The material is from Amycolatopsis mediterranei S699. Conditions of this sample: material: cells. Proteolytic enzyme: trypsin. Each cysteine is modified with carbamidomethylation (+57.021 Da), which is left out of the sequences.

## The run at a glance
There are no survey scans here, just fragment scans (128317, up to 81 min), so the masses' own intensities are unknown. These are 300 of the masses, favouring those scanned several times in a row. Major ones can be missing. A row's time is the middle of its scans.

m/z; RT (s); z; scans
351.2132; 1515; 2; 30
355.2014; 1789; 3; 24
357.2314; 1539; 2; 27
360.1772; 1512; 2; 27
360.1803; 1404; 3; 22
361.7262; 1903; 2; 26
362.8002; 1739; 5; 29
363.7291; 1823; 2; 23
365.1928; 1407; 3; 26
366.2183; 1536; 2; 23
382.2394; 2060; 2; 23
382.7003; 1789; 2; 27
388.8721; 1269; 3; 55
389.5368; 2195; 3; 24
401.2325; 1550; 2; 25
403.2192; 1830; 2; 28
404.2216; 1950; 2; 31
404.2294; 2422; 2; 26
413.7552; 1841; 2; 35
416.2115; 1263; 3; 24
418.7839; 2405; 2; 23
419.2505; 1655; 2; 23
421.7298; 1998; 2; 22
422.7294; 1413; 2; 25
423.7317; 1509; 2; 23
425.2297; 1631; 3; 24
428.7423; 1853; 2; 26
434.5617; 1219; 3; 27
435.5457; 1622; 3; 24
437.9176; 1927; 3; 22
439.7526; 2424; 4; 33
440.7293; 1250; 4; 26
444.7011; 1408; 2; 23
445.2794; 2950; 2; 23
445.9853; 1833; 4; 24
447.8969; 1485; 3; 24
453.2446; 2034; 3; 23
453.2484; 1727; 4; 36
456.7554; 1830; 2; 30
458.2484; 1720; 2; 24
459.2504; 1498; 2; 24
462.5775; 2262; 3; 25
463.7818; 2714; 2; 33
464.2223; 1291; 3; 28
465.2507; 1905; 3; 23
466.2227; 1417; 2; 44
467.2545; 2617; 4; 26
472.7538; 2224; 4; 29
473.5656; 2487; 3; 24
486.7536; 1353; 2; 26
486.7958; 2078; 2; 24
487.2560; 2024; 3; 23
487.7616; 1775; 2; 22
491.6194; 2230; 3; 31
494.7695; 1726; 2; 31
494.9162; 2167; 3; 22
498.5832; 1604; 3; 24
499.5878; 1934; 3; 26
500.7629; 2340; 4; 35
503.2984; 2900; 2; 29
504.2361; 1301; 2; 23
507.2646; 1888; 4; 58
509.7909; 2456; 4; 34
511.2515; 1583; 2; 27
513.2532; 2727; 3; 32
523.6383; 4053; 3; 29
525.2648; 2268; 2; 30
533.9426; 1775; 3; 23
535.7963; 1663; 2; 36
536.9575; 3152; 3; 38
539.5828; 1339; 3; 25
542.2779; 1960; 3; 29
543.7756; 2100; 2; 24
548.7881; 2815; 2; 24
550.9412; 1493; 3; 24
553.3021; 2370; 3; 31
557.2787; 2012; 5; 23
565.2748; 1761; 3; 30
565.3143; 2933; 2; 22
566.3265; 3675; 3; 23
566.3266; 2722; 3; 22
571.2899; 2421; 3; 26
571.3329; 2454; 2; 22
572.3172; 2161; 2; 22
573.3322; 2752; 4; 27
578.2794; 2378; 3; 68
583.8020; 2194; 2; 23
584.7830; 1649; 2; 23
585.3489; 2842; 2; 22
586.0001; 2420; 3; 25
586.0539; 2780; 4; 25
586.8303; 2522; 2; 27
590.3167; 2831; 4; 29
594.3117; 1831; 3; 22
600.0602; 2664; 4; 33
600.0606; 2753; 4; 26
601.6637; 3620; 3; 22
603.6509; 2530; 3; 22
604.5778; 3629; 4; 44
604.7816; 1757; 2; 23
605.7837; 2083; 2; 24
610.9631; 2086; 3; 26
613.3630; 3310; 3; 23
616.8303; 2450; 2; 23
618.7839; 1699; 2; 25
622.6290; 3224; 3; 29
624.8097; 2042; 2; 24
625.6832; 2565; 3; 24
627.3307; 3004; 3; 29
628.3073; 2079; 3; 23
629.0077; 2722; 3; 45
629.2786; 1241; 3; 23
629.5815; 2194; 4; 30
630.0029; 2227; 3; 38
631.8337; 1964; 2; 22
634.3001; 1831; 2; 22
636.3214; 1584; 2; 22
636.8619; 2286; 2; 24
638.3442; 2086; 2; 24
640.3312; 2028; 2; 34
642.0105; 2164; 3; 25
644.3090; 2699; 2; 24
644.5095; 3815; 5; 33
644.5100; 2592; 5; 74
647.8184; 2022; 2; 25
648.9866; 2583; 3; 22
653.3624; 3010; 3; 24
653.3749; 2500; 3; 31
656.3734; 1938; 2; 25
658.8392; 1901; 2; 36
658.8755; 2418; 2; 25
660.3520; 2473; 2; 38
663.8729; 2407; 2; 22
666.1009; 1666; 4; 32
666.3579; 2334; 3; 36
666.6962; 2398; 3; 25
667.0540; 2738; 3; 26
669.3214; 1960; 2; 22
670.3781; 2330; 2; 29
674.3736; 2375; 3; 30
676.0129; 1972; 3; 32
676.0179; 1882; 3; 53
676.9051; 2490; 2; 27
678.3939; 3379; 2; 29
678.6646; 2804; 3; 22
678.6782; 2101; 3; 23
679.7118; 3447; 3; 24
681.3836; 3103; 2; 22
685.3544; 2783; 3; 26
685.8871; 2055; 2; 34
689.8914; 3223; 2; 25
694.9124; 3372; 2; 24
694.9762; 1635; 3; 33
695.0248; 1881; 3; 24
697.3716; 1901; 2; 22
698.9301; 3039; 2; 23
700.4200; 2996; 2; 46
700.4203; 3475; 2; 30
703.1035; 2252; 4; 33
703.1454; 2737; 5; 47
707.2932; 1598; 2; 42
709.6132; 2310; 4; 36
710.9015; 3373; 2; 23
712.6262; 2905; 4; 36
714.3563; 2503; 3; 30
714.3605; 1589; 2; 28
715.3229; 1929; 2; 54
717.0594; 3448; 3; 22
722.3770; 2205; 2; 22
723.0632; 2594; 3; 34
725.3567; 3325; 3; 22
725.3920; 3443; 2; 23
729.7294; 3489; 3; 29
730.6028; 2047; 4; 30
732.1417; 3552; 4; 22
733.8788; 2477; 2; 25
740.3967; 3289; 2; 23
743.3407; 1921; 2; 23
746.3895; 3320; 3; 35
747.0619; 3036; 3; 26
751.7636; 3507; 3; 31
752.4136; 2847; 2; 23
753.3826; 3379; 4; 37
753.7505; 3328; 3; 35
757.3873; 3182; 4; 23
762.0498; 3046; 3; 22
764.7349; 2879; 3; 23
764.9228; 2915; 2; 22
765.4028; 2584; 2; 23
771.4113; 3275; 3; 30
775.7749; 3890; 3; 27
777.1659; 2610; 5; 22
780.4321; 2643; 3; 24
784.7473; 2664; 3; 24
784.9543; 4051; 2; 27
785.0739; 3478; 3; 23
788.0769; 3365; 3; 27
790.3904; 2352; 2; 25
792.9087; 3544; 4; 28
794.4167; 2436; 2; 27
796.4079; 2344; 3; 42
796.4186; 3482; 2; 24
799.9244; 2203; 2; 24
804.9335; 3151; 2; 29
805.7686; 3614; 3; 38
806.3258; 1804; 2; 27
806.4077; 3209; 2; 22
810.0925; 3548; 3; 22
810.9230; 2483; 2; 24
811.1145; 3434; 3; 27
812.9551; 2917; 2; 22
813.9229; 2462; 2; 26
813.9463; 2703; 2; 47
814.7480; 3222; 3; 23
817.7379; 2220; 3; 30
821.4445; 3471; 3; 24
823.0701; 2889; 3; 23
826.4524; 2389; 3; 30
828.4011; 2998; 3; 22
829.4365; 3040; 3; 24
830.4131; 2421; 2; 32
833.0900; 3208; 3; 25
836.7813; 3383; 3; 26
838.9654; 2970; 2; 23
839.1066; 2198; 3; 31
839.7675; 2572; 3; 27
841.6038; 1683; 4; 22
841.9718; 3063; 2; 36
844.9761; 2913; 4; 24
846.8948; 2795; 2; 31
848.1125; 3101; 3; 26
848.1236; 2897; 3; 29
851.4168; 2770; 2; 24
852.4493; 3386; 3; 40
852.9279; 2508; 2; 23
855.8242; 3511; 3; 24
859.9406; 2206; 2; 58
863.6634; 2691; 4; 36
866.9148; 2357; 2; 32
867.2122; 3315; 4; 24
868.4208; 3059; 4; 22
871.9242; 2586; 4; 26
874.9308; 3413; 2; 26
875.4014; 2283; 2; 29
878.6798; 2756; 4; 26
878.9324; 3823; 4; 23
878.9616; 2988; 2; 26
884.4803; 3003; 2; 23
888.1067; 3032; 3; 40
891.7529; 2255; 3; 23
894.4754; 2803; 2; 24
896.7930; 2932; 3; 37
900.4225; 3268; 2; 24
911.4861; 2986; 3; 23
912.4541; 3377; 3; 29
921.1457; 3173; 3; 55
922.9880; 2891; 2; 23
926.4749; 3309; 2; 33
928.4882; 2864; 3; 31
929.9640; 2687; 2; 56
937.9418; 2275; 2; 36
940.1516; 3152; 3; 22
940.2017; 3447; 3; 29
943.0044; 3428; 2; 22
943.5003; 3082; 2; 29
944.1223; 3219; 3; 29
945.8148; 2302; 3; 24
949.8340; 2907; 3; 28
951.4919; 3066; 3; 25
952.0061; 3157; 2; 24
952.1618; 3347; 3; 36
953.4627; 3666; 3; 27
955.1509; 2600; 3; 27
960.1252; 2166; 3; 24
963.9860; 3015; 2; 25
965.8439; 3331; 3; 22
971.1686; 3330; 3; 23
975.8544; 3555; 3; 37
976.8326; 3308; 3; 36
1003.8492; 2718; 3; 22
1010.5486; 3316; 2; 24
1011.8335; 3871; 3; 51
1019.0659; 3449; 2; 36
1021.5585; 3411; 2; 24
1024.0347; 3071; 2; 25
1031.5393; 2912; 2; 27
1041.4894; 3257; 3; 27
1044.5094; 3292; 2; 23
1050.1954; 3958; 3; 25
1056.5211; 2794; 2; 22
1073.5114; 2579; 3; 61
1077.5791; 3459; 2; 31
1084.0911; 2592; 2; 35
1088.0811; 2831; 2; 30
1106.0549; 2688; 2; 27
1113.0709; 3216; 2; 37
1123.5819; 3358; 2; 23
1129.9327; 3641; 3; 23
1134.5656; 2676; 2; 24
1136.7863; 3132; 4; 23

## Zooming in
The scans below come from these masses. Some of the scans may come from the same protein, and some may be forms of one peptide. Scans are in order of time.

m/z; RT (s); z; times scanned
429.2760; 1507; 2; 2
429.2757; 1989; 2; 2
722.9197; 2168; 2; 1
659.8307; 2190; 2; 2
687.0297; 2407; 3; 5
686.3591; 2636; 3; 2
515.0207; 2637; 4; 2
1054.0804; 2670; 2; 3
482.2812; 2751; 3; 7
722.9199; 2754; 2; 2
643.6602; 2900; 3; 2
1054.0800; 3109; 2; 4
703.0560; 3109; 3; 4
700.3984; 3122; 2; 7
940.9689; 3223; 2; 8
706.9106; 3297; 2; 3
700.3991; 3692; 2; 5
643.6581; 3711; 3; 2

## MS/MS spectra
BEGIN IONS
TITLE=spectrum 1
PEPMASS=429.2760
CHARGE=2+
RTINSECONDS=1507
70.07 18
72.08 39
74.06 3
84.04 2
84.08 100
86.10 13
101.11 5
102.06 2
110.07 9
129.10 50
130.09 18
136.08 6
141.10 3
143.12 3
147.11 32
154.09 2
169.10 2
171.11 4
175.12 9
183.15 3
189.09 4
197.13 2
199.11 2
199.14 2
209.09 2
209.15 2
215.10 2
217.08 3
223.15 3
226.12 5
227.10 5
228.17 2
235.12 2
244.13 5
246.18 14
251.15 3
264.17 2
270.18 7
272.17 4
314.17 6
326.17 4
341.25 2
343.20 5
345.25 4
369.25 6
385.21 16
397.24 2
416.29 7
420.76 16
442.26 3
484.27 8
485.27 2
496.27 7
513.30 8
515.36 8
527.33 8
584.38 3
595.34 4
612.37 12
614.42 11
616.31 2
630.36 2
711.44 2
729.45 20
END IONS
Hits:
  KDVVAVVK, 99%
Source protein: Serine protease (RAM_00670, A0A9R0NQ85)
Assigned peaks:
y1	147.11
y2	246.18
y3	345.25
y4	416.29
y5	515.36
y6	614.42
y7	729.45
b2	244.13
b3	343.20
b4	442.26
b5	513.30
b6	612.37
b7	711.44
y1-H2O	129.10
y1-NH3	130.09
y2-H2O	228.17
b2-H2O	226.12
b2-NH3	227.10
b3-NH3	326.17
b5-NH3	496.27
b6-NH3	595.34
a1	101.11
a6	584.38
parent-NH3²⁺	420.76
internal-VA-CO	143.12
internal-VA	171.11
internal-VV	199.14
internal-DV	215.10
internal-VVA	270.18
internal-DVV	314.17
internal-VVAV	369.25
internal-DVVA	385.21
imm. V	72.08
imm. K-NH3	84.08

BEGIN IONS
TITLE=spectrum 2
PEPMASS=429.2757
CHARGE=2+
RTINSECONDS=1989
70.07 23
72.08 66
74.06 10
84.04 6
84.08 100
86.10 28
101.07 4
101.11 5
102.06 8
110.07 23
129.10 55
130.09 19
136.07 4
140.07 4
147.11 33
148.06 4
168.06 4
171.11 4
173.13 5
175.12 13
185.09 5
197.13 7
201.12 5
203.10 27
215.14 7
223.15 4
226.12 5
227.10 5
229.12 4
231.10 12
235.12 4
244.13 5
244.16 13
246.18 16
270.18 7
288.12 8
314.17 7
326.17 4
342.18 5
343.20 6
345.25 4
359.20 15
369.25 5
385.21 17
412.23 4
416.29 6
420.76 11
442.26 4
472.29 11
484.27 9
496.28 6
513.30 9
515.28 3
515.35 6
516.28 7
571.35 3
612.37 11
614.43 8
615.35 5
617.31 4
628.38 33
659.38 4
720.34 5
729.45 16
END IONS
The same precursor as scan 1, but 8 min later. Shared peaks include scan 1's b5, b6, y1, y2, y3, y4, y5 and y7.
Hits:
  KDVVAVVK, 99%
Source protein: Serine protease (RAM_00670, A0A9R0NQ85)
Assigned peaks:
y1	147.11
y2	246.18
y3	345.25
y4	416.29
y5	515.35
y7	729.45
b2	244.13
b3	343.20
b4	442.26
b5	513.30
b6	612.37
y1-H2O	129.10
y1-NH3	130.09
b2-H2O	226.12
b2-NH3	227.10
b3-NH3	326.17
b5-NH3	496.28
a1	101.11
parent-NH3²⁺	420.76
internal-VVA	270.18
internal-DVV	314.17
internal-VVAV	369.25
internal-DVVA	385.21
imm. V	72.08
imm. K-NH3	84.08
Probable co-eluting peptide: TEGVIPSR/2 at m/z 429.74, with y1 175.12, b2 231.10, b3 288.12, y3 359.20, y4 472.29, y5 571.35, y6 628.38

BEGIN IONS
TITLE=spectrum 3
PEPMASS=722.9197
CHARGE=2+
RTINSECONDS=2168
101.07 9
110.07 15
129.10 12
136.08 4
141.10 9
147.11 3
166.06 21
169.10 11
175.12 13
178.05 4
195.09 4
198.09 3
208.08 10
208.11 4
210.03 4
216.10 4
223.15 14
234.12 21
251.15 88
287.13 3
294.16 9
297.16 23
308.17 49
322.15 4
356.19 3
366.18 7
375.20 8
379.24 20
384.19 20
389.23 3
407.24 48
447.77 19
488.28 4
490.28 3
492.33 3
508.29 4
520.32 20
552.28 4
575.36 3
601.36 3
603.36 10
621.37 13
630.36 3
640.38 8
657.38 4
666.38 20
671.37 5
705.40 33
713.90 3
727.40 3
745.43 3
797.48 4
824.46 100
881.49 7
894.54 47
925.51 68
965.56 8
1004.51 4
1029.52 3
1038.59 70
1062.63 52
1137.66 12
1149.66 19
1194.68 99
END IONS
Hits:
  LHGVITPSPSPLAR, 99%
Source protein: Serine protease (RAM_00670, A0A9R0NQ85)
Assigned peaks:
y1	175.12
y6	640.38
y7	727.40
y8	824.46
y9	925.51
y10	1038.59
y11	1137.66
y12	1194.68
y13²⁺	666.38
b2	251.15
b3	308.17
b4	407.24
b5	520.32
b6	621.37
y13-H2O²⁺	657.38
b4-H2O	389.23
b6-H2O	603.36
a2	223.15
a4	379.24
a5	492.33
internal-HG	195.09
internal-HGV	294.16
imm. H	110.07

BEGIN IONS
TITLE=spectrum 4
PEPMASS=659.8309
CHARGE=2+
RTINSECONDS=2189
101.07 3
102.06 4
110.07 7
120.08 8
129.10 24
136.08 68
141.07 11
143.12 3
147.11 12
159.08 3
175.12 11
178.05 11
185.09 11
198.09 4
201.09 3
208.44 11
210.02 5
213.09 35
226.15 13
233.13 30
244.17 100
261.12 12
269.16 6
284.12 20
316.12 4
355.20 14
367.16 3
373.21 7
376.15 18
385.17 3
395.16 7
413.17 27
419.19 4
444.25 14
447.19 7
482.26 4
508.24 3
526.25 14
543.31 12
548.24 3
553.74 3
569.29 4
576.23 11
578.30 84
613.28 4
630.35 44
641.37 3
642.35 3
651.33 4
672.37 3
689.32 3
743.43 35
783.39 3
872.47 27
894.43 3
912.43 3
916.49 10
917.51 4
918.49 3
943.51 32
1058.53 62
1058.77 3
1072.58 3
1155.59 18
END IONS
Hits:
  YPDAEISVAEPK, 99%
Source protein: Serine protease (RAM_00670, A0A9R0NQ85)
Assigned peaks:
y1	147.11
y2	244.17
y3	373.21
y4	444.25
y5	543.31
y6	630.35
y7	743.43
y8	872.47
y9	943.51
y10	1058.53
y11	1155.59
y11²⁺	578.30
b2	261.12
b3	376.15
b4	447.19
b5	576.23
b6	689.32
y1-H2O	129.10
y2-H2O	226.15
y3-H2O	355.20
y11-H2O²⁺	569.29
a2	233.13
a4	419.19
internal-PD-CO	185.09
internal-AE	201.09
internal-PD	213.09
internal-PDA	284.12
internal-DAE	316.12
internal-PDAE	413.17
internal-PDAEI	526.25
internal-PDAEIS	613.28
imm. E	102.06
imm. Y	136.08

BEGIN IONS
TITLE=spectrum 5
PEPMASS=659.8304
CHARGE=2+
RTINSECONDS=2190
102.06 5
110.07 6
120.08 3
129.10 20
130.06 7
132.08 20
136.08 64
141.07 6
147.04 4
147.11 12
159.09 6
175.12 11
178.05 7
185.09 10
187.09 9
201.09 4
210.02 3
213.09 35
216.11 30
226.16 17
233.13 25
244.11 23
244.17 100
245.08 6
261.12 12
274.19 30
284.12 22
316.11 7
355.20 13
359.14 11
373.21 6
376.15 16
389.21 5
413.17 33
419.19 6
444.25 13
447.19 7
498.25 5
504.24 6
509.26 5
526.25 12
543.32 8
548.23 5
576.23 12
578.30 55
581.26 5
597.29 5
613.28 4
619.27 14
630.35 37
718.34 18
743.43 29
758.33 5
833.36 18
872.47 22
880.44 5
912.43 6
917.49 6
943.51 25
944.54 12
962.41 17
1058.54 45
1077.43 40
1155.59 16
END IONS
The same precursor as scan 4 and at about the same time. Shared peaks include scan 4's y5, y6, y7, y8, y9, y10, y11 and y11²⁺.
Hits:
  YPDAEISVAEPK, 99%
Source protein: Serine protease (RAM_00670, A0A9R0NQ85)
Assigned peaks:
y1	147.11
y2	244.17
y3	373.21
y4	444.25
y5	543.32
y6	630.35
y7	743.43
y8	872.47
y9	943.51
y10	1058.54
y11	1155.59
y11²⁺	578.30
b2	261.12
b3	376.15
b4	447.19
b5	576.23
y1-H2O	129.10
y2-H2O	226.16
y3-H2O	355.20
b7-H2O	758.33
a2	233.13
a4	419.19
a5	548.23
internal-PD-CO	185.09
internal-AE	201.09
internal-PD	213.09
internal-PDA	284.12
internal-DAE	316.11
internal-PDAE	413.17
internal-PDAEI	526.25
internal-PDAEIS	613.28
imm. E	102.06
imm. Y	136.08

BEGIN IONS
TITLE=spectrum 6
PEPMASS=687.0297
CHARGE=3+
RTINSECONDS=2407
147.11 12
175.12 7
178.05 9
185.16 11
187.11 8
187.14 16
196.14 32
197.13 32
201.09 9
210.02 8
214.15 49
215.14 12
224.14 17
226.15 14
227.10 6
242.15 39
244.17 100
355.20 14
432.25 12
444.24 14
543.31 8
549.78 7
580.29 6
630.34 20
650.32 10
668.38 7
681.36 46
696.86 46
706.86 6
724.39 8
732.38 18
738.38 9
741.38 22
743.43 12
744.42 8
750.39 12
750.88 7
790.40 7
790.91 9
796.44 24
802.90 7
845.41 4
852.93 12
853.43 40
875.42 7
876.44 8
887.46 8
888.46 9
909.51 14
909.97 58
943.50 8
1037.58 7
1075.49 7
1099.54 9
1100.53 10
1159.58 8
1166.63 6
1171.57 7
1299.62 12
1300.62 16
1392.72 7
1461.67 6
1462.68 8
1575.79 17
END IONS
Relative to scan 4, the neutral mass is about 740.42 Da heavier. Recurring here: scan 4's y1, y2, y4, y5, y6, y7 and y9.
Hits:
  QIITERYPDAEISVAEPK, 99%
Source protein: Serine protease (RAM_00670, A0A9R0NQ85)
Assigned peaks:
y1	147.11
y2	244.17
y3²⁺	187.11
y4	444.24
y5	543.31
y6	630.34
y7	743.43
y9	943.50
y15²⁺	852.93
b2	242.15
y2-H2O	226.15
y3-H2O	355.20
b2-H2O	224.14
b6-NH3	724.39
b7-NH3	887.46
b9-NH3	1099.54
b9-H2O²⁺	549.78
b11-NH3	1299.62
b11-NH3²⁺	650.32
b12-NH3²⁺	706.86
a2	214.15
parent-NH3³⁺	681.36
internal-IT-CO	187.14
internal-IT-H2O	197.13
internal-AE	201.09
internal-IT	215.14
internal-EP	227.10
b9-NH3 isotope	1100.53
b11-NH3 isotope	1300.62
Probable co-eluting peptide: AAVLEDAPEEQLGAHVGVTR/3 at m/z 688.02, with y1 175.12, y4 432.25, y8 796.44, y10 1037.58, y11 1166.63, y13 1392.72

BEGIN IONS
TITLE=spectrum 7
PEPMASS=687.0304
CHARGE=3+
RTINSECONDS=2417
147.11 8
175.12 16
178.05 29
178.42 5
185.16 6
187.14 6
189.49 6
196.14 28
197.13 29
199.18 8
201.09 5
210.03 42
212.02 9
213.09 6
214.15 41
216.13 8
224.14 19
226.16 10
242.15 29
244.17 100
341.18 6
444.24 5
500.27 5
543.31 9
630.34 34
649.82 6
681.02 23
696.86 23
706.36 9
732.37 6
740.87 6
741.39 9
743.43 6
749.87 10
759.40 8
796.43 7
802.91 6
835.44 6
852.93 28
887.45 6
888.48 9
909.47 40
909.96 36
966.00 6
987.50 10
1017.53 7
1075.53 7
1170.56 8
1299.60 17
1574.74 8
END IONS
The same precursor as scan 6 and at about the same time. Shared peaks include that scan's b2, y1, y2, y4, y5, y6, y7 and y15²⁺.
Hits:
  QIITERYPDAEISVAEPK, 99%
Source protein: Serine protease (RAM_00670, A0A9R0NQ85)
Assigned peaks:
y1	147.11
y2	244.17
y4	444.24
y5	543.31
y6	630.34
y7	743.43
y15²⁺	852.93
y16²⁺	909.47
y17²⁺	966.00
b2	242.15
y2-H2O	226.16
b2-H2O	224.14
b7-NH3	887.45
b10-NH3	1170.56
b11-H2O²⁺	649.82
b12-H2O²⁺	706.36
b13-H2O²⁺	749.87
a2	214.15
parent-H2O³⁺	681.02
internal-AE	201.09
internal-PD	213.09

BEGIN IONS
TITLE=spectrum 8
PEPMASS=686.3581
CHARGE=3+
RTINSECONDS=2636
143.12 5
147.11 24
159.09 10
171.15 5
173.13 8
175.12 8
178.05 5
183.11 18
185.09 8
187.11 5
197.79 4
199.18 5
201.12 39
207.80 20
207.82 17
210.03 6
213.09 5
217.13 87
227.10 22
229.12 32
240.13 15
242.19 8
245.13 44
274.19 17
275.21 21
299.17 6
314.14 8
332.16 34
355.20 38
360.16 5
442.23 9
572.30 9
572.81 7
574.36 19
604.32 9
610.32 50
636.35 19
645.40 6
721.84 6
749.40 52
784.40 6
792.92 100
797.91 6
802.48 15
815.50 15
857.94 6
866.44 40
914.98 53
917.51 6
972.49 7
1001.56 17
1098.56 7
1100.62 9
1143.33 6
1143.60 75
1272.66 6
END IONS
Hits:
  LDPFSPEKPEDVEWLKK, 99%
Source protein: Serine protease (RAM_00670, A0A9R0NQ85)
Assigned peaks:
y1	147.11
y2	275.21
y4	574.36
y6	802.48
y7	917.51
y9	1143.60
y9²⁺	572.30
y10²⁺	636.35
y12²⁺	749.40
y13²⁺	792.92
y14²⁺	866.44
y15²⁺	914.98
y15³⁺	610.32
y16²⁺	972.49
b2	229.12
y13-NH3²⁺	784.40
y14-NH3²⁺	857.94
a2	201.12
internal-SP	185.09
internal-DP	213.09
internal-PF-CO	217.13
internal-PE	227.10
internal-LK	242.19
internal-PF	245.13
internal-SPE	314.14
internal-PFS	332.16
internal-PEK	355.20
internal-DPF	360.16
internal-SPEK	442.23
imm. W	159.09

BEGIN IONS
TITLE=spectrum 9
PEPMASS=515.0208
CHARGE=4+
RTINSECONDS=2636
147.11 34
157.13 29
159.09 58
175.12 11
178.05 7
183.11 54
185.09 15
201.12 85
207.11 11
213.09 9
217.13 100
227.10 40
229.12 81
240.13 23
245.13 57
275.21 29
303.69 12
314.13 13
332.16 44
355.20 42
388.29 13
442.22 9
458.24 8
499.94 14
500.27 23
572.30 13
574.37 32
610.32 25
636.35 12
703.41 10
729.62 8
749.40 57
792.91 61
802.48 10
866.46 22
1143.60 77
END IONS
Same neutral mass as scan 8, in a different charge state and at about the same time. The peaks in common include scan 8's y6, y9, y9²⁺, y10²⁺, y12²⁺, y13²⁺, y14²⁺ and y15³⁺.
Hits:
  LDPFSPEKPEDVEWLKK, 99%
Source protein: Serine protease (RAM_00670, A0A9R0NQ85)
Assigned peaks:
y1	147.11
y2	275.21
y3	388.29
y4	574.37
y5	703.41
y6	802.48
y9	1143.60
y9²⁺	572.30
y10²⁺	636.35
y12²⁺	749.40
y12³⁺	499.94
y13²⁺	792.91
y14²⁺	866.46
y15³⁺	610.32
b2	229.12
a2	201.12
internal-SP	185.09
internal-DP	213.09
internal-PF-CO	217.13
internal-PE	227.10
internal-PF	245.13
internal-SPE	314.13
internal-PFS	332.16
internal-PEK	355.20
internal-SPEK	442.22
imm. W	159.09
y12³⁺ isotope	500.27

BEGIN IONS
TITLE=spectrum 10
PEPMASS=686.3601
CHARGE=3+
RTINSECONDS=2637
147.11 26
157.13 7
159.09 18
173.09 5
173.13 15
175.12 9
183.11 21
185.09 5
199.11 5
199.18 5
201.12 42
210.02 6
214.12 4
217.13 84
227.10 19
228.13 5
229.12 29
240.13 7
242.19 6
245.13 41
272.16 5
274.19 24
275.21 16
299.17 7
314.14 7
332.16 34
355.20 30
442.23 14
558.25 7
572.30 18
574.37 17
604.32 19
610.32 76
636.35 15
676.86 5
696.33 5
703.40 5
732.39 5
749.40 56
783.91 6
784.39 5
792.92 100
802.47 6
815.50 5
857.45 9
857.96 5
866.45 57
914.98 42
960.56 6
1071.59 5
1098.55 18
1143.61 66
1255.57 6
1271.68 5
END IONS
Same neutral mass as scan 9, in a different charge state and at about the same time. Shared peaks include scan 9's y6, y9, y9²⁺, y10²⁺, y12²⁺, y13²⁺, y14²⁺ and y15³⁺.
Hits:
  LDPFSPEKPEDVEWLKK, 99%
Source protein: Serine protease (RAM_00670, A0A9R0NQ85)
Assigned peaks:
y1	147.11
y2	275.21
y4	574.37
y5	703.40
y6	802.47
y9	1143.61
y9²⁺	572.30
y10	1271.68
y10²⁺	636.35
y12²⁺	749.40
y13²⁺	792.92
y14²⁺	866.45
y15²⁺	914.98
y15³⁺	610.32
b2	229.12
b11	1255.57
y13-H2O²⁺	783.91
y13-NH3²⁺	784.39
y14-H2O²⁺	857.45
a2	201.12
internal-SP	185.09
internal-PE-CO	199.11
internal-PF-CO	217.13
internal-PE	227.10
internal-LK	242.19
internal-PF	245.13
internal-SPE	314.14
internal-PFS	332.16
internal-PEK	355.20
internal-SPEK	442.23
internal-PFSPE	558.25
imm. W	159.09

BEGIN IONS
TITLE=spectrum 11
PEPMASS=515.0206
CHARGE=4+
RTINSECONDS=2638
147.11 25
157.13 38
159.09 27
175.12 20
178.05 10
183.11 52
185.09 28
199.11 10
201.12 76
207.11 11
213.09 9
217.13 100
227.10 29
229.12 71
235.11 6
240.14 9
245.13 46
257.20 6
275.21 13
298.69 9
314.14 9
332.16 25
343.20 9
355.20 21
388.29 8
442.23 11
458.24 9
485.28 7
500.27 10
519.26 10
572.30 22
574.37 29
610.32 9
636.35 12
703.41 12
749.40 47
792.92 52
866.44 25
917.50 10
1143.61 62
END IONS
The same precursor as scan 9 and at about the same time. Recurring here: that scan's y5, y9, y9²⁺, y10²⁺, y12²⁺, y13²⁺, y14²⁺ and y15³⁺.
Hits:
  LDPFSPEKPEDVEWLKK, 99%
Source protein: Serine protease (RAM_00670, A0A9R0NQ85)
Assigned peaks:
y1	147.11
y2	275.21
y3	388.29
y4	574.37
y5	703.41
y7	917.50
y9	1143.61
y9²⁺	572.30
y10²⁺	636.35
y12²⁺	749.40
y13²⁺	792.92
y14²⁺	866.44
y15³⁺	610.32
b2	229.12
y2-H2O	257.20
y5-H2O²⁺	343.20
a2	201.12
internal-SP	185.09
internal-PE-CO	199.11
internal-FS-CO	207.11
internal-DP	213.09
internal-PF-CO	217.13
internal-PE	227.10
internal-FS	235.11
internal-PF	245.13
internal-SPE	314.14
internal-PFS	332.16
internal-PEK	355.20
internal-SPEK	442.23
imm. W	159.09

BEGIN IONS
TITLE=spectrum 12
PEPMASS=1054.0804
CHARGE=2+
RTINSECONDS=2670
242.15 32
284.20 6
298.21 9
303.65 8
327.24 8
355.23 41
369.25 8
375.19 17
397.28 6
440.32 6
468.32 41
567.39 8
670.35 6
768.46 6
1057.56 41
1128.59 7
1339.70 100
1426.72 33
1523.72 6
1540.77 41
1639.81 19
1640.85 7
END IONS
Hits:
  AVALLVNSPGGAPTQSGLVAER, 90%
Source protein: Serine protease (RAM_00670, A0A9R0NQ85)
Assigned peaks:
y3	375.19
y10	1057.56
y11	1128.59
y14	1339.70
y14²⁺	670.35
y15	1426.72
y16	1540.77
y17	1639.81
b3	242.15
b4	355.23
b5	468.32
b6	567.39
b8	768.46
y16-NH3	1523.72
a4	327.24
a5	440.32
internal-VAL	284.20
internal-ALL	298.21
internal-VALL	397.28

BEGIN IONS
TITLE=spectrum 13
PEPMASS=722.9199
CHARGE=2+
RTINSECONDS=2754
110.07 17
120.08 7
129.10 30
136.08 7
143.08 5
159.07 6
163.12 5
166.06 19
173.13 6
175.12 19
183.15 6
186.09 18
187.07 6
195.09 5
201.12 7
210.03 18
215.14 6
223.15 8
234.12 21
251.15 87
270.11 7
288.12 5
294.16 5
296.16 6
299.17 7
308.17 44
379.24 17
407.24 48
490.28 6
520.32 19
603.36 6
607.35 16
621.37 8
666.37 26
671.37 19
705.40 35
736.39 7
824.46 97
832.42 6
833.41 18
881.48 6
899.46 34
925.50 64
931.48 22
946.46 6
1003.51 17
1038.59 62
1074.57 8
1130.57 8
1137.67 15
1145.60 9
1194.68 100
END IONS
Same precursor as scan 3, but 10 min later. Shared peaks include scan 3's b6, y1, y8, y9, y10, y11, y12 and y13²⁺.
Hits:
  LHGVITPSPSPLAR, 99%
Source protein: Serine protease (RAM_00670, A0A9R0NQ85)
Assigned peaks:
y1	175.12
y8	824.46
y9	925.50
y10	1038.59
y11	1137.67
y12	1194.68
y13²⁺	666.37
b2	251.15
b3	308.17
b4	407.24
b5	520.32
b6	621.37
b6-H2O	603.36
a2	223.15
a4	379.24
internal-HG	195.09
internal-IT	215.14
internal-HGV	294.16
imm. H	110.07

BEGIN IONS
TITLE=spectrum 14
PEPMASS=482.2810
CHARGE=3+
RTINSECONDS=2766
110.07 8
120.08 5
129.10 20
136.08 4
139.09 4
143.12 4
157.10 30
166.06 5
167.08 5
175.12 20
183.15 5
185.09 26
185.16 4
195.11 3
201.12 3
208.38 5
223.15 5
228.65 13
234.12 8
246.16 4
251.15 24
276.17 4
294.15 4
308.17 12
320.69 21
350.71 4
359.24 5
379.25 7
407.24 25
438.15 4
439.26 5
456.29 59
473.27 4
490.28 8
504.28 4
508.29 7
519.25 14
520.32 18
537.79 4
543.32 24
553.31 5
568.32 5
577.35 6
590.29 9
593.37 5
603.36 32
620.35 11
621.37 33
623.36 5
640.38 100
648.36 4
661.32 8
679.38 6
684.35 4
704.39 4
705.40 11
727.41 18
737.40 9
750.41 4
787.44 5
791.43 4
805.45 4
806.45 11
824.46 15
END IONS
The same neutral mass as scan 3, in a different charge state, but 10 min later. Recurring here: scan 3's b3, b4, b5, b6, y1, y6, y7 and y8.
Hits:
  LHGVITPSPSPLAR, 99%
Source protein: Serine protease (RAM_00670, A0A9R0NQ85)
Assigned peaks:
y1	175.12
y2	246.16
y3	359.24
y4	456.29
y4²⁺	228.65
y5	543.32
y6	640.38
y6²⁺	320.69
y7	727.41
y8	824.46
b2	251.15
b3	308.17
b4	407.24
b5	520.32
b6	621.37
b8	805.45
y4-NH3	439.26
y8-H2O	806.45
b6-H2O	603.36
b7-H2O²⁺	350.71
b8-H2O	787.44
a2	223.15
a4	379.25
internal-GV-CO	129.10
internal-GV	157.10
internal-PS-H2O	167.08
internal-PS	185.09
internal-HGV	294.15
imm. H	110.07

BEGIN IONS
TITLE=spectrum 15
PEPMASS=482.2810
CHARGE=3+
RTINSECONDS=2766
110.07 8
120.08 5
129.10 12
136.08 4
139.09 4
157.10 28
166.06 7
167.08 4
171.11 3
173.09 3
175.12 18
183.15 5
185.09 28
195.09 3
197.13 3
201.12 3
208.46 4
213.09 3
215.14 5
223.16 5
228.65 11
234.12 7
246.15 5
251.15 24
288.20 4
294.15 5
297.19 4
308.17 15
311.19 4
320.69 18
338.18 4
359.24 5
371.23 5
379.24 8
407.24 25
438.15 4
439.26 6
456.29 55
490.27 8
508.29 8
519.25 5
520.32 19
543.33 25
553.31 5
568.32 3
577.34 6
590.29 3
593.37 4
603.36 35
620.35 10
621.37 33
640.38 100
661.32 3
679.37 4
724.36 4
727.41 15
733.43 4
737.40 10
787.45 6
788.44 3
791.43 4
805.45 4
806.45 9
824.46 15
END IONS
The same precursor as scan 14 and at about the same time. The peaks in common include scan 14's y3, y4, y4²⁺, y5, y6, y6²⁺, y7 and y8.
Hits:
  LHGVITPSPSPLAR, 99%
Source protein: Serine protease (RAM_00670, A0A9R0NQ85)
Assigned peaks:
y1	175.12
y2	246.15
y3	359.24
y4	456.29
y4²⁺	228.65
y5	543.33
y6	640.38
y6²⁺	320.69
y7	727.41
y8	824.46
b2	251.15
b3	308.17
b4	407.24
b5	520.32
b6	621.37
b6²⁺	311.19
b8	805.45
y4-NH3	439.26
y8-H2O	806.45
b6-H2O	603.36
b8-H2O	787.45
a2	223.16
a4	379.24
a6	593.37
internal-GV-CO	129.10
internal-GV	157.10
internal-PS-H2O	167.08
internal-PS	185.09
internal-HG	195.09
internal-IT-H2O	197.13
internal-IT	215.14
internal-HGV	294.15
internal-GVIT	371.23
imm. H	110.07

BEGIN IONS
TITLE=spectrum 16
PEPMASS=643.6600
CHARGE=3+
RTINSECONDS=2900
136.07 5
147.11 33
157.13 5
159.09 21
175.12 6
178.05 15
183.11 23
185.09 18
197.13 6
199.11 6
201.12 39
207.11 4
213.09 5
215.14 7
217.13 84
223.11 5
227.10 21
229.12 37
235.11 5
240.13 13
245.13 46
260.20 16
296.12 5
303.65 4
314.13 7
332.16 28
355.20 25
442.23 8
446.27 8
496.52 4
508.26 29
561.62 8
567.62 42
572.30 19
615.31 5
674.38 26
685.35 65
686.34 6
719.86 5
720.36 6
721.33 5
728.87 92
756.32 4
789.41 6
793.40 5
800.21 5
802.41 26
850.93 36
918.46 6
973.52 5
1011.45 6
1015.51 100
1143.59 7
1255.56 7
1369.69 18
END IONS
Relative to scan 8, the neutral mass is about 128.09 Da lighter. The peaks in common include scan 8's b2 and y1. Shifted by that mass, divided by the ion's charge: that scan's y4 to 446.27 (y3 here), y6 to 674.38 (y5 here), y7 to 789.41 (y6 here), y9 to 1015.51 (y8 here), y9²⁺ to 508.26 (y8²⁺ here).
Hits:
  LDPFSPEKPEDVEWLK, 99%
Source protein: Serine protease (RAM_00670, A0A9R0NQ85)
Assigned peaks:
y1	147.11
y2	260.20
y3	446.27
y5	674.38
y6	789.41
y7	918.46
y8	1015.51
y8²⁺	508.26
y9	1143.59
y9²⁺	572.30
y11	1369.69
y11²⁺	685.35
y12²⁺	728.87
y13²⁺	802.41
y14²⁺	850.93
y14³⁺	567.62
b2	229.12
y12-H2O²⁺	719.86
y12-NH3²⁺	720.36
y13-H2O²⁺	793.40
a2	201.12
internal-SP	185.09
internal-PE-CO	199.11
internal-FS-CO	207.11
internal-DP	213.09
internal-PF-CO	217.13
internal-PE	227.10
internal-FS	235.11
internal-PF	245.13
internal-SPE-H2O	296.12
internal-SPE	314.13
internal-PFS	332.16
internal-PEK	355.20
internal-SPEK	442.23
internal-PEDVEW	756.32
imm. W	159.09

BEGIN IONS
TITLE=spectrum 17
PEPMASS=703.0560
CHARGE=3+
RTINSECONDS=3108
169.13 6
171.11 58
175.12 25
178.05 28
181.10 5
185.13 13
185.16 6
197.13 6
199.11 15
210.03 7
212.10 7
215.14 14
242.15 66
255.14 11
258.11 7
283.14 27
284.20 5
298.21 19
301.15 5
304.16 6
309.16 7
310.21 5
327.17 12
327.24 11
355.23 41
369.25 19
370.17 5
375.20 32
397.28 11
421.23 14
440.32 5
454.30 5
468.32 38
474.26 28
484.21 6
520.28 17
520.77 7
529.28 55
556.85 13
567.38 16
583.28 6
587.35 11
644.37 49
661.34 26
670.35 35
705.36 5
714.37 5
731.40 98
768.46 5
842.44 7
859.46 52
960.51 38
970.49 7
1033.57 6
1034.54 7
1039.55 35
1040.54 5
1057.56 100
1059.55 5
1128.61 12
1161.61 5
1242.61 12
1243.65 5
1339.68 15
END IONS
Same neutral mass as scan 12, at another charge, but 7 min later. Recurring here: that scan's b5, b6, b8, y3, y10, y11, y14 and y14²⁺.
Hits:
  AVALLVNSPGGAPTQSGLVAER, 99%
Source protein: Serine protease (RAM_00670, A0A9R0NQ85)
Assigned peaks:
y1	175.12
y2	304.16
y3	375.20
y4	474.26
y5	587.35
y6	644.37
y7	731.40
y8	859.46
y9	960.51
y10	1057.56
y10²⁺	529.28
y11	1128.61
y14	1339.68
y14²⁺	670.35
b2	171.11
b3	242.15
b4	355.23
b5	468.32
b6	567.38
b8	768.46
y7-NH3	714.37
y8-NH3	842.44
y8-H2O²⁺	421.23
y10-H2O	1039.55
y10-NH3	1040.54
y10-H2O²⁺	520.28
y10-NH3²⁺	520.77
y14-H2O²⁺	661.34
y15-NH3²⁺	705.36
b12-NH3	1033.57
a4	327.24
a5	440.32
internal-PT-H2O	181.10
internal-AL	185.13
internal-PT	199.11
internal-PGG	212.10
internal-PGGA	283.14
internal-VAL	284.20
internal-ALL	298.21
internal-VNS	301.15
internal-PTQ-H2O	309.16
internal-PTQ	327.17
internal-VALL	397.28

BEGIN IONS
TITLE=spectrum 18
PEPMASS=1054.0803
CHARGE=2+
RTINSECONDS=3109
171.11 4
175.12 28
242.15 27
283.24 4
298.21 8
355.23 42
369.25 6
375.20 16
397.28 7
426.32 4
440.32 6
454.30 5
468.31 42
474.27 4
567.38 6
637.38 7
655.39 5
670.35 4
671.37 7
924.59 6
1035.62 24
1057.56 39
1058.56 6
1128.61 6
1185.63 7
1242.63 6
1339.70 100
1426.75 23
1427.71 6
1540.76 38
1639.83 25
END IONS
Same neutral mass as scan 17, at another charge and at about the same time. Shared peaks include that scan's b6, y1, y3, y4, y10, y11, y14 and y14²⁺.
Hits:
  AVALLVNSPGGAPTQSGLVAER, 99%
Source protein: Serine protease (RAM_00670, A0A9R0NQ85)
Assigned peaks:
y1	175.12
y3	375.20
y4	474.27
y10	1057.56
y11	1128.61
y12	1185.63
y13	1242.63
y14	1339.70
y14²⁺	670.35
y15	1426.75
y16	1540.76
y17	1639.83
b2	171.11
b3	242.15
b4	355.23
b5	468.31
b6	567.38
internal-ALL	298.21
internal-VALL	397.28

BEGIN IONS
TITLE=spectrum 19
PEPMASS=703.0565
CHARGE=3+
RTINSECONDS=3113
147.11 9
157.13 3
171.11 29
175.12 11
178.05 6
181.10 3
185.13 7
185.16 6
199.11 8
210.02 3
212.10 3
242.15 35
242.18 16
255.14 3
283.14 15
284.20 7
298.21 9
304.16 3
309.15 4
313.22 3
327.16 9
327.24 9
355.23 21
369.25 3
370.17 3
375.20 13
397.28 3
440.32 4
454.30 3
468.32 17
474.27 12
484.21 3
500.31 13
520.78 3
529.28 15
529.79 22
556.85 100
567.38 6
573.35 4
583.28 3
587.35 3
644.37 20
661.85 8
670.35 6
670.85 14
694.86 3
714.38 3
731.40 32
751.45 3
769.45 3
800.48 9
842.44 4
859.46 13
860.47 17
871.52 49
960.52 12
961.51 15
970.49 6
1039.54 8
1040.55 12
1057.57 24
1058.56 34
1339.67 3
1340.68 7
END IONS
Same neutral mass as scan 12, in a different charge state, but 7 min later. Shared peaks include scan 12's b3, b4, b5, b6, y3, y10, y14 and y14²⁺.
Hits:
  AVALLVNSPGGAPTQSGLVAER, 99%
Source protein: Serine protease (RAM_00670, A0A9R0NQ85)
Assigned peaks:
y1	175.12
y2	304.16
y3	375.20
y4	474.27
y5	587.35
y6	644.37
y7	731.40
y8	859.46
y9	960.52
y10	1057.57
y10²⁺	529.28
y14	1339.67
y14²⁺	670.35
b2	171.11
b3	242.15
b4	355.23
b5	468.32
b6	567.38
y7-NH3	714.38
y8-NH3	842.44
y10-H2O	1039.54
y10-NH3	1040.55
y10-NH3²⁺	520.78
y14-NH3²⁺	661.85
b8-NH3	751.45
a4	327.24
a5	440.32
internal-AL-CO	157.13
internal-PT-H2O	181.10
internal-AL	185.13
internal-PT	199.11
internal-PGG	212.10
internal-PGGA	283.14
internal-VAL	284.20
internal-ALL	298.21
internal-PTQ-H2O	309.15
internal-PTQ	327.16
internal-VALL	397.28

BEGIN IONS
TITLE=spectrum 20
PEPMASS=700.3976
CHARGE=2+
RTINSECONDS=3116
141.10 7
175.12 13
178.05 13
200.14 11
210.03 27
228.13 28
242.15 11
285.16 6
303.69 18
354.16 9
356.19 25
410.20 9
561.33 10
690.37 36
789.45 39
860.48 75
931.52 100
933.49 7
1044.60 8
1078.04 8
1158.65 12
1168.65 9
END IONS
Hits:
  GAINLAAVETALTR, 99%
Source protein: Serine protease (RAM_00670, A0A9R0NQ85)
Assigned peaks:
y1	175.12
y5	561.33
y6	690.37
y7	789.45
y8	860.48
y9	931.52
y10	1044.60
y11	1158.65
b3	242.15
b4	356.19
internal-IN-CO	200.14
internal-IN	228.13

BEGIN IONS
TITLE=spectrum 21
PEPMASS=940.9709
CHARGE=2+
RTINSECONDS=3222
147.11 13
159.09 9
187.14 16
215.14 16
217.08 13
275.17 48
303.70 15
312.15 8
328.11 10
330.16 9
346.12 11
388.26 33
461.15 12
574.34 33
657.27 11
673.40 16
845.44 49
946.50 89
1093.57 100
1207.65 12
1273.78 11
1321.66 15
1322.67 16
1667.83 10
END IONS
Hits:
  LTDTEDLFTGDVWLGAK, 99%
Source protein: Serine protease (RAM_00670, A0A9R0NQ85)
Assigned peaks:
y1	147.11
y3	275.17
y4	388.26
y5	574.34
y6	673.40
y8	845.44
y9	946.50
y10	1093.57
y12	1321.66
b2	215.14
b3	330.16
b3-H2O	312.15
b6-H2O	657.27
a2	187.14
internal-TD	217.08
internal-DTE-H2O	328.11
internal-DTE	346.12
internal-DTED	461.15
imm. W	159.09

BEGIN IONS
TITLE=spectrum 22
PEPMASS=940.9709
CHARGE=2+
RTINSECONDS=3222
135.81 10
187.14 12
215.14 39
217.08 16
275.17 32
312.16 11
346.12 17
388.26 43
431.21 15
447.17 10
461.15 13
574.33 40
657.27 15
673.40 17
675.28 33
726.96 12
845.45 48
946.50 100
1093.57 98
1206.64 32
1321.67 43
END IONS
The same precursor as scan 21 and at about the same time. Shared peaks include that scan's y3, y4, y5, y6, y8, y9, y10 and y12.
Hits:
  LTDTEDLFTGDVWLGAK, 99%
Source protein: Serine protease (RAM_00670, A0A9R0NQ85)
Assigned peaks:
y3	275.17
y4	388.26
y5	574.33
y6	673.40
y8	845.45
y9	946.50
y10	1093.57
y11	1206.64
y12	1321.67
b2	215.14
b4	431.21
b6	675.28
b3-H2O	312.16
b6-H2O	657.27
a2	187.14
internal-TD	217.08
internal-DTE	346.12
internal-TDTE	447.17
internal-DTED	461.15

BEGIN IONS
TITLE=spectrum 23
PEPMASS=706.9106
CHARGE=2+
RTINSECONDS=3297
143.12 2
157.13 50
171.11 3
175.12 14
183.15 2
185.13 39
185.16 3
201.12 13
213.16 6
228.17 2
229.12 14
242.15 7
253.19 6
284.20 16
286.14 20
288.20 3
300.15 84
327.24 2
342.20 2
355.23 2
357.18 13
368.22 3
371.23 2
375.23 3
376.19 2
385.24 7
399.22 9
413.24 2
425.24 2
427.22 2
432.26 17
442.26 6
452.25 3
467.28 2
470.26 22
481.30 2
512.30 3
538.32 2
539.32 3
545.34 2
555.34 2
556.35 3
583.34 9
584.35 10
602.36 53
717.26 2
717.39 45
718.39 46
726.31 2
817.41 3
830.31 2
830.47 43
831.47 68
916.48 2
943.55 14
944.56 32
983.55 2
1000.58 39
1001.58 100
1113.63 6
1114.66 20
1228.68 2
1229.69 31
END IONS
Hits:
  ALDLGLIDGLGSLR, 99%
Source protein: Serine protease (RAM_00670, A0A9R0NQ85)
Assigned peaks:
y1	175.12
y2	288.20
y3	375.23
y4	432.26
y5	545.34
y6	602.36
y7	717.39
y8	830.47
y9	943.55
y10	1000.58
y12	1228.68
b2	185.13
b3	300.15
b4	413.24
b5	470.26
b6	583.34
y6-H2O	584.35
y10-NH3	983.55
b5-H2O	452.25
a2	157.13
a4	385.24
a5	442.26
internal-LG-CO	143.12
internal-LG	171.11
internal-SL	201.12
internal-LD	229.12
internal-LGL	284.20
internal-DLG	286.14
internal-LDL	342.20
internal-LGSL	371.23
internal-LDLG	399.22

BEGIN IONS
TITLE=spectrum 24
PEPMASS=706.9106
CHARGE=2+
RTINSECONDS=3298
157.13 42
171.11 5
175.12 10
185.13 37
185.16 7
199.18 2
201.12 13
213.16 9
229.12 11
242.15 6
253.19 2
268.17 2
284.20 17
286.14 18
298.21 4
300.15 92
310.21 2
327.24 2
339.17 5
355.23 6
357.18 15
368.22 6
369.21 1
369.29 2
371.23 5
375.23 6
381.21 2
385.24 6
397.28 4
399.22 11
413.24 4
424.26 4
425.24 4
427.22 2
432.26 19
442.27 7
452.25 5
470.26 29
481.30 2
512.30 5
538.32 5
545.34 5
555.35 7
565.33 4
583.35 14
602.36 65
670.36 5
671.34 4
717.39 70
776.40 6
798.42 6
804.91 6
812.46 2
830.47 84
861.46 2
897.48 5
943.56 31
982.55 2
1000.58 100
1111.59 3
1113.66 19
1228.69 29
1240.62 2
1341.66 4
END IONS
Same precursor as scan 23 and at about the same time. Shared peaks include scan 23's y4, y5, y6, y7, y8, y9, y10 and y12.
Hits:
  ALDLGLIDGLGSLR, 99%
Source protein: Serine protease (RAM_00670, A0A9R0NQ85)
Assigned peaks:
y1	175.12
y3	375.23
y4	432.26
y5	545.34
y6	602.36
y7	717.39
y8	830.47
y9	943.56
y10	1000.58
y11	1113.66
y12	1228.69
b2	185.13
b3	300.15
b4	413.24
b5	470.26
b6	583.35
y8-H2O	812.46
b5-H2O	452.25
b6-H2O	565.33
a2	157.13
a4	385.24
a5	442.27
a6	555.35
internal-LG	171.11
internal-SL	201.12
internal-LD	229.12
internal-DLG	286.14
internal-LGSL	371.23
internal-LDLG	399.22
Probable co-eluting peptide: VLALLGPLTEDVVQHAVTSR/3 at m/z 706.74, with b2 213.16, b3 284.20, b4 397.28, y6 670.36, y7 798.42, y10 1111.59

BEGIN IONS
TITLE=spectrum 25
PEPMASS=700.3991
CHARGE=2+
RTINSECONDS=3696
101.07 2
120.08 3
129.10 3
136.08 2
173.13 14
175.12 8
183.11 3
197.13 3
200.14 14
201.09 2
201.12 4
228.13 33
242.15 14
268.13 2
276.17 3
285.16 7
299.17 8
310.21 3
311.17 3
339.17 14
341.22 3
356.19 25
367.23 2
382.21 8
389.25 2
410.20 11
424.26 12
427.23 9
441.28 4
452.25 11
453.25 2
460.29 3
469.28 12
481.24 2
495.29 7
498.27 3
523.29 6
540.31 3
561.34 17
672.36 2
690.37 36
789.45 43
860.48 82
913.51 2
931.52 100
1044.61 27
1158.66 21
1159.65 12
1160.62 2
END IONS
Same precursor as scan 20, but 10 min later. The peaks in common include that scan's b4, y1, y5, y6, y7, y8, y9 and y10.
Hits:
  GAINLAAVETALTR, 99%
Source protein: Serine protease (RAM_00670, A0A9R0NQ85)
Assigned peaks:
y1	175.12
y2	276.17
y3	389.25
y4	460.29
y5	561.34
y6	690.37
y7	789.45
y8	860.48
y9	931.52
y10	1044.61
b3	242.15
b4	356.19
b5	469.28
b6	540.31
y6-H2O	672.36
y9-H2O	913.51
b4-NH3	339.17
b5-NH3	452.25
b6-NH3	523.29
a2	101.07
a5	441.28
internal-IN-CO	200.14
internal-IN	228.13
internal-AIN	299.17
internal-INL	341.22

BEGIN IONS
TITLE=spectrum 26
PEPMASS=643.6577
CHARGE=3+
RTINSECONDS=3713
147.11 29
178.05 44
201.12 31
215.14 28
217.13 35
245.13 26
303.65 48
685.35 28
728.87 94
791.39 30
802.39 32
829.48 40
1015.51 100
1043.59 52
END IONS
The same precursor as scan 16, but 14 min later. Recurring here: scan 16's y1, y8, y11²⁺, y12²⁺ and y13²⁺.
Hits:
  LDPFSPEKPEDVEWLK, 90%
Source protein: Serine protease (RAM_00670, A0A9R0NQ85)
Assigned peaks:
y1	147.11
y8	1015.51
y11²⁺	685.35
y12²⁺	728.87
y13²⁺	802.39
a2	201.12

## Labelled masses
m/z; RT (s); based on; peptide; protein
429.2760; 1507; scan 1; KDVVAVVK; Serine protease (A0A9R0NQ85)
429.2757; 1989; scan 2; KDVVAVVK; Serine protease (A0A9R0NQ85)
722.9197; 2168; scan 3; LHGVITPSPSPLAR; Serine protease (A0A9R0NQ85)
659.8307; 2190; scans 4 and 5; YPDAEISVAEPK; Serine protease (A0A9R0NQ85)
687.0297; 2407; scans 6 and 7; QIITERYPDAEISVAEPK; Serine protease (A0A9R0NQ85)
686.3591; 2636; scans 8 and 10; LDPFSPEKPEDVEWLKK; Serine protease (A0A9R0NQ85)
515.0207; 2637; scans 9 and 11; LDPFSPEKPEDVEWLKK; Serine protease (A0A9R0NQ85)
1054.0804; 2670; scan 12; AVALLVNSPGGAPTQSGLVAER; Serine protease (A0A9R0NQ85)
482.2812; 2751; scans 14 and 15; LHGVITPSPSPLAR; Serine protease (A0A9R0NQ85)
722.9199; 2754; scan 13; LHGVITPSPSPLAR; Serine protease (A0A9R0NQ85)
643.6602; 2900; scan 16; LDPFSPEKPEDVEWLK; Serine protease (A0A9R0NQ85)
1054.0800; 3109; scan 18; AVALLVNSPGGAPTQSGLVAER; Serine protease (A0A9R0NQ85)
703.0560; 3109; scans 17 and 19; AVALLVNSPGGAPTQSGLVAER; Serine protease (A0A9R0NQ85)
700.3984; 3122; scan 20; GAINLAAVETALTR; Serine protease (A0A9R0NQ85)
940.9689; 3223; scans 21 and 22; LTDTEDLFTGDVWLGAK; Serine protease (A0A9R0NQ85)
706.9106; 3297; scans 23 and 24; ALDLGLIDGLGSLR; Serine protease (A0A9R0NQ85)
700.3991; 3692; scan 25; GAINLAAVETALTR; Serine protease (A0A9R0NQ85)
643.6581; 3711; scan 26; LDPFSPEKPEDVEWLK; Serine protease (A0A9R0NQ85)

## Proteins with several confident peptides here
- Scans 1, 2, 3, 4, 5, 6, 7, 8, 9, 10, 11, 12, 13, 14, 15, 16, 17, 18, 19, 20, 21, 22, 23, 24, 25 and 26: 10 peptides of Serine protease (RAM_00670, A0A9R0NQ85). These scans cover residues 9-44, 53-74, 151-167 and 188-236 of its 269 residues.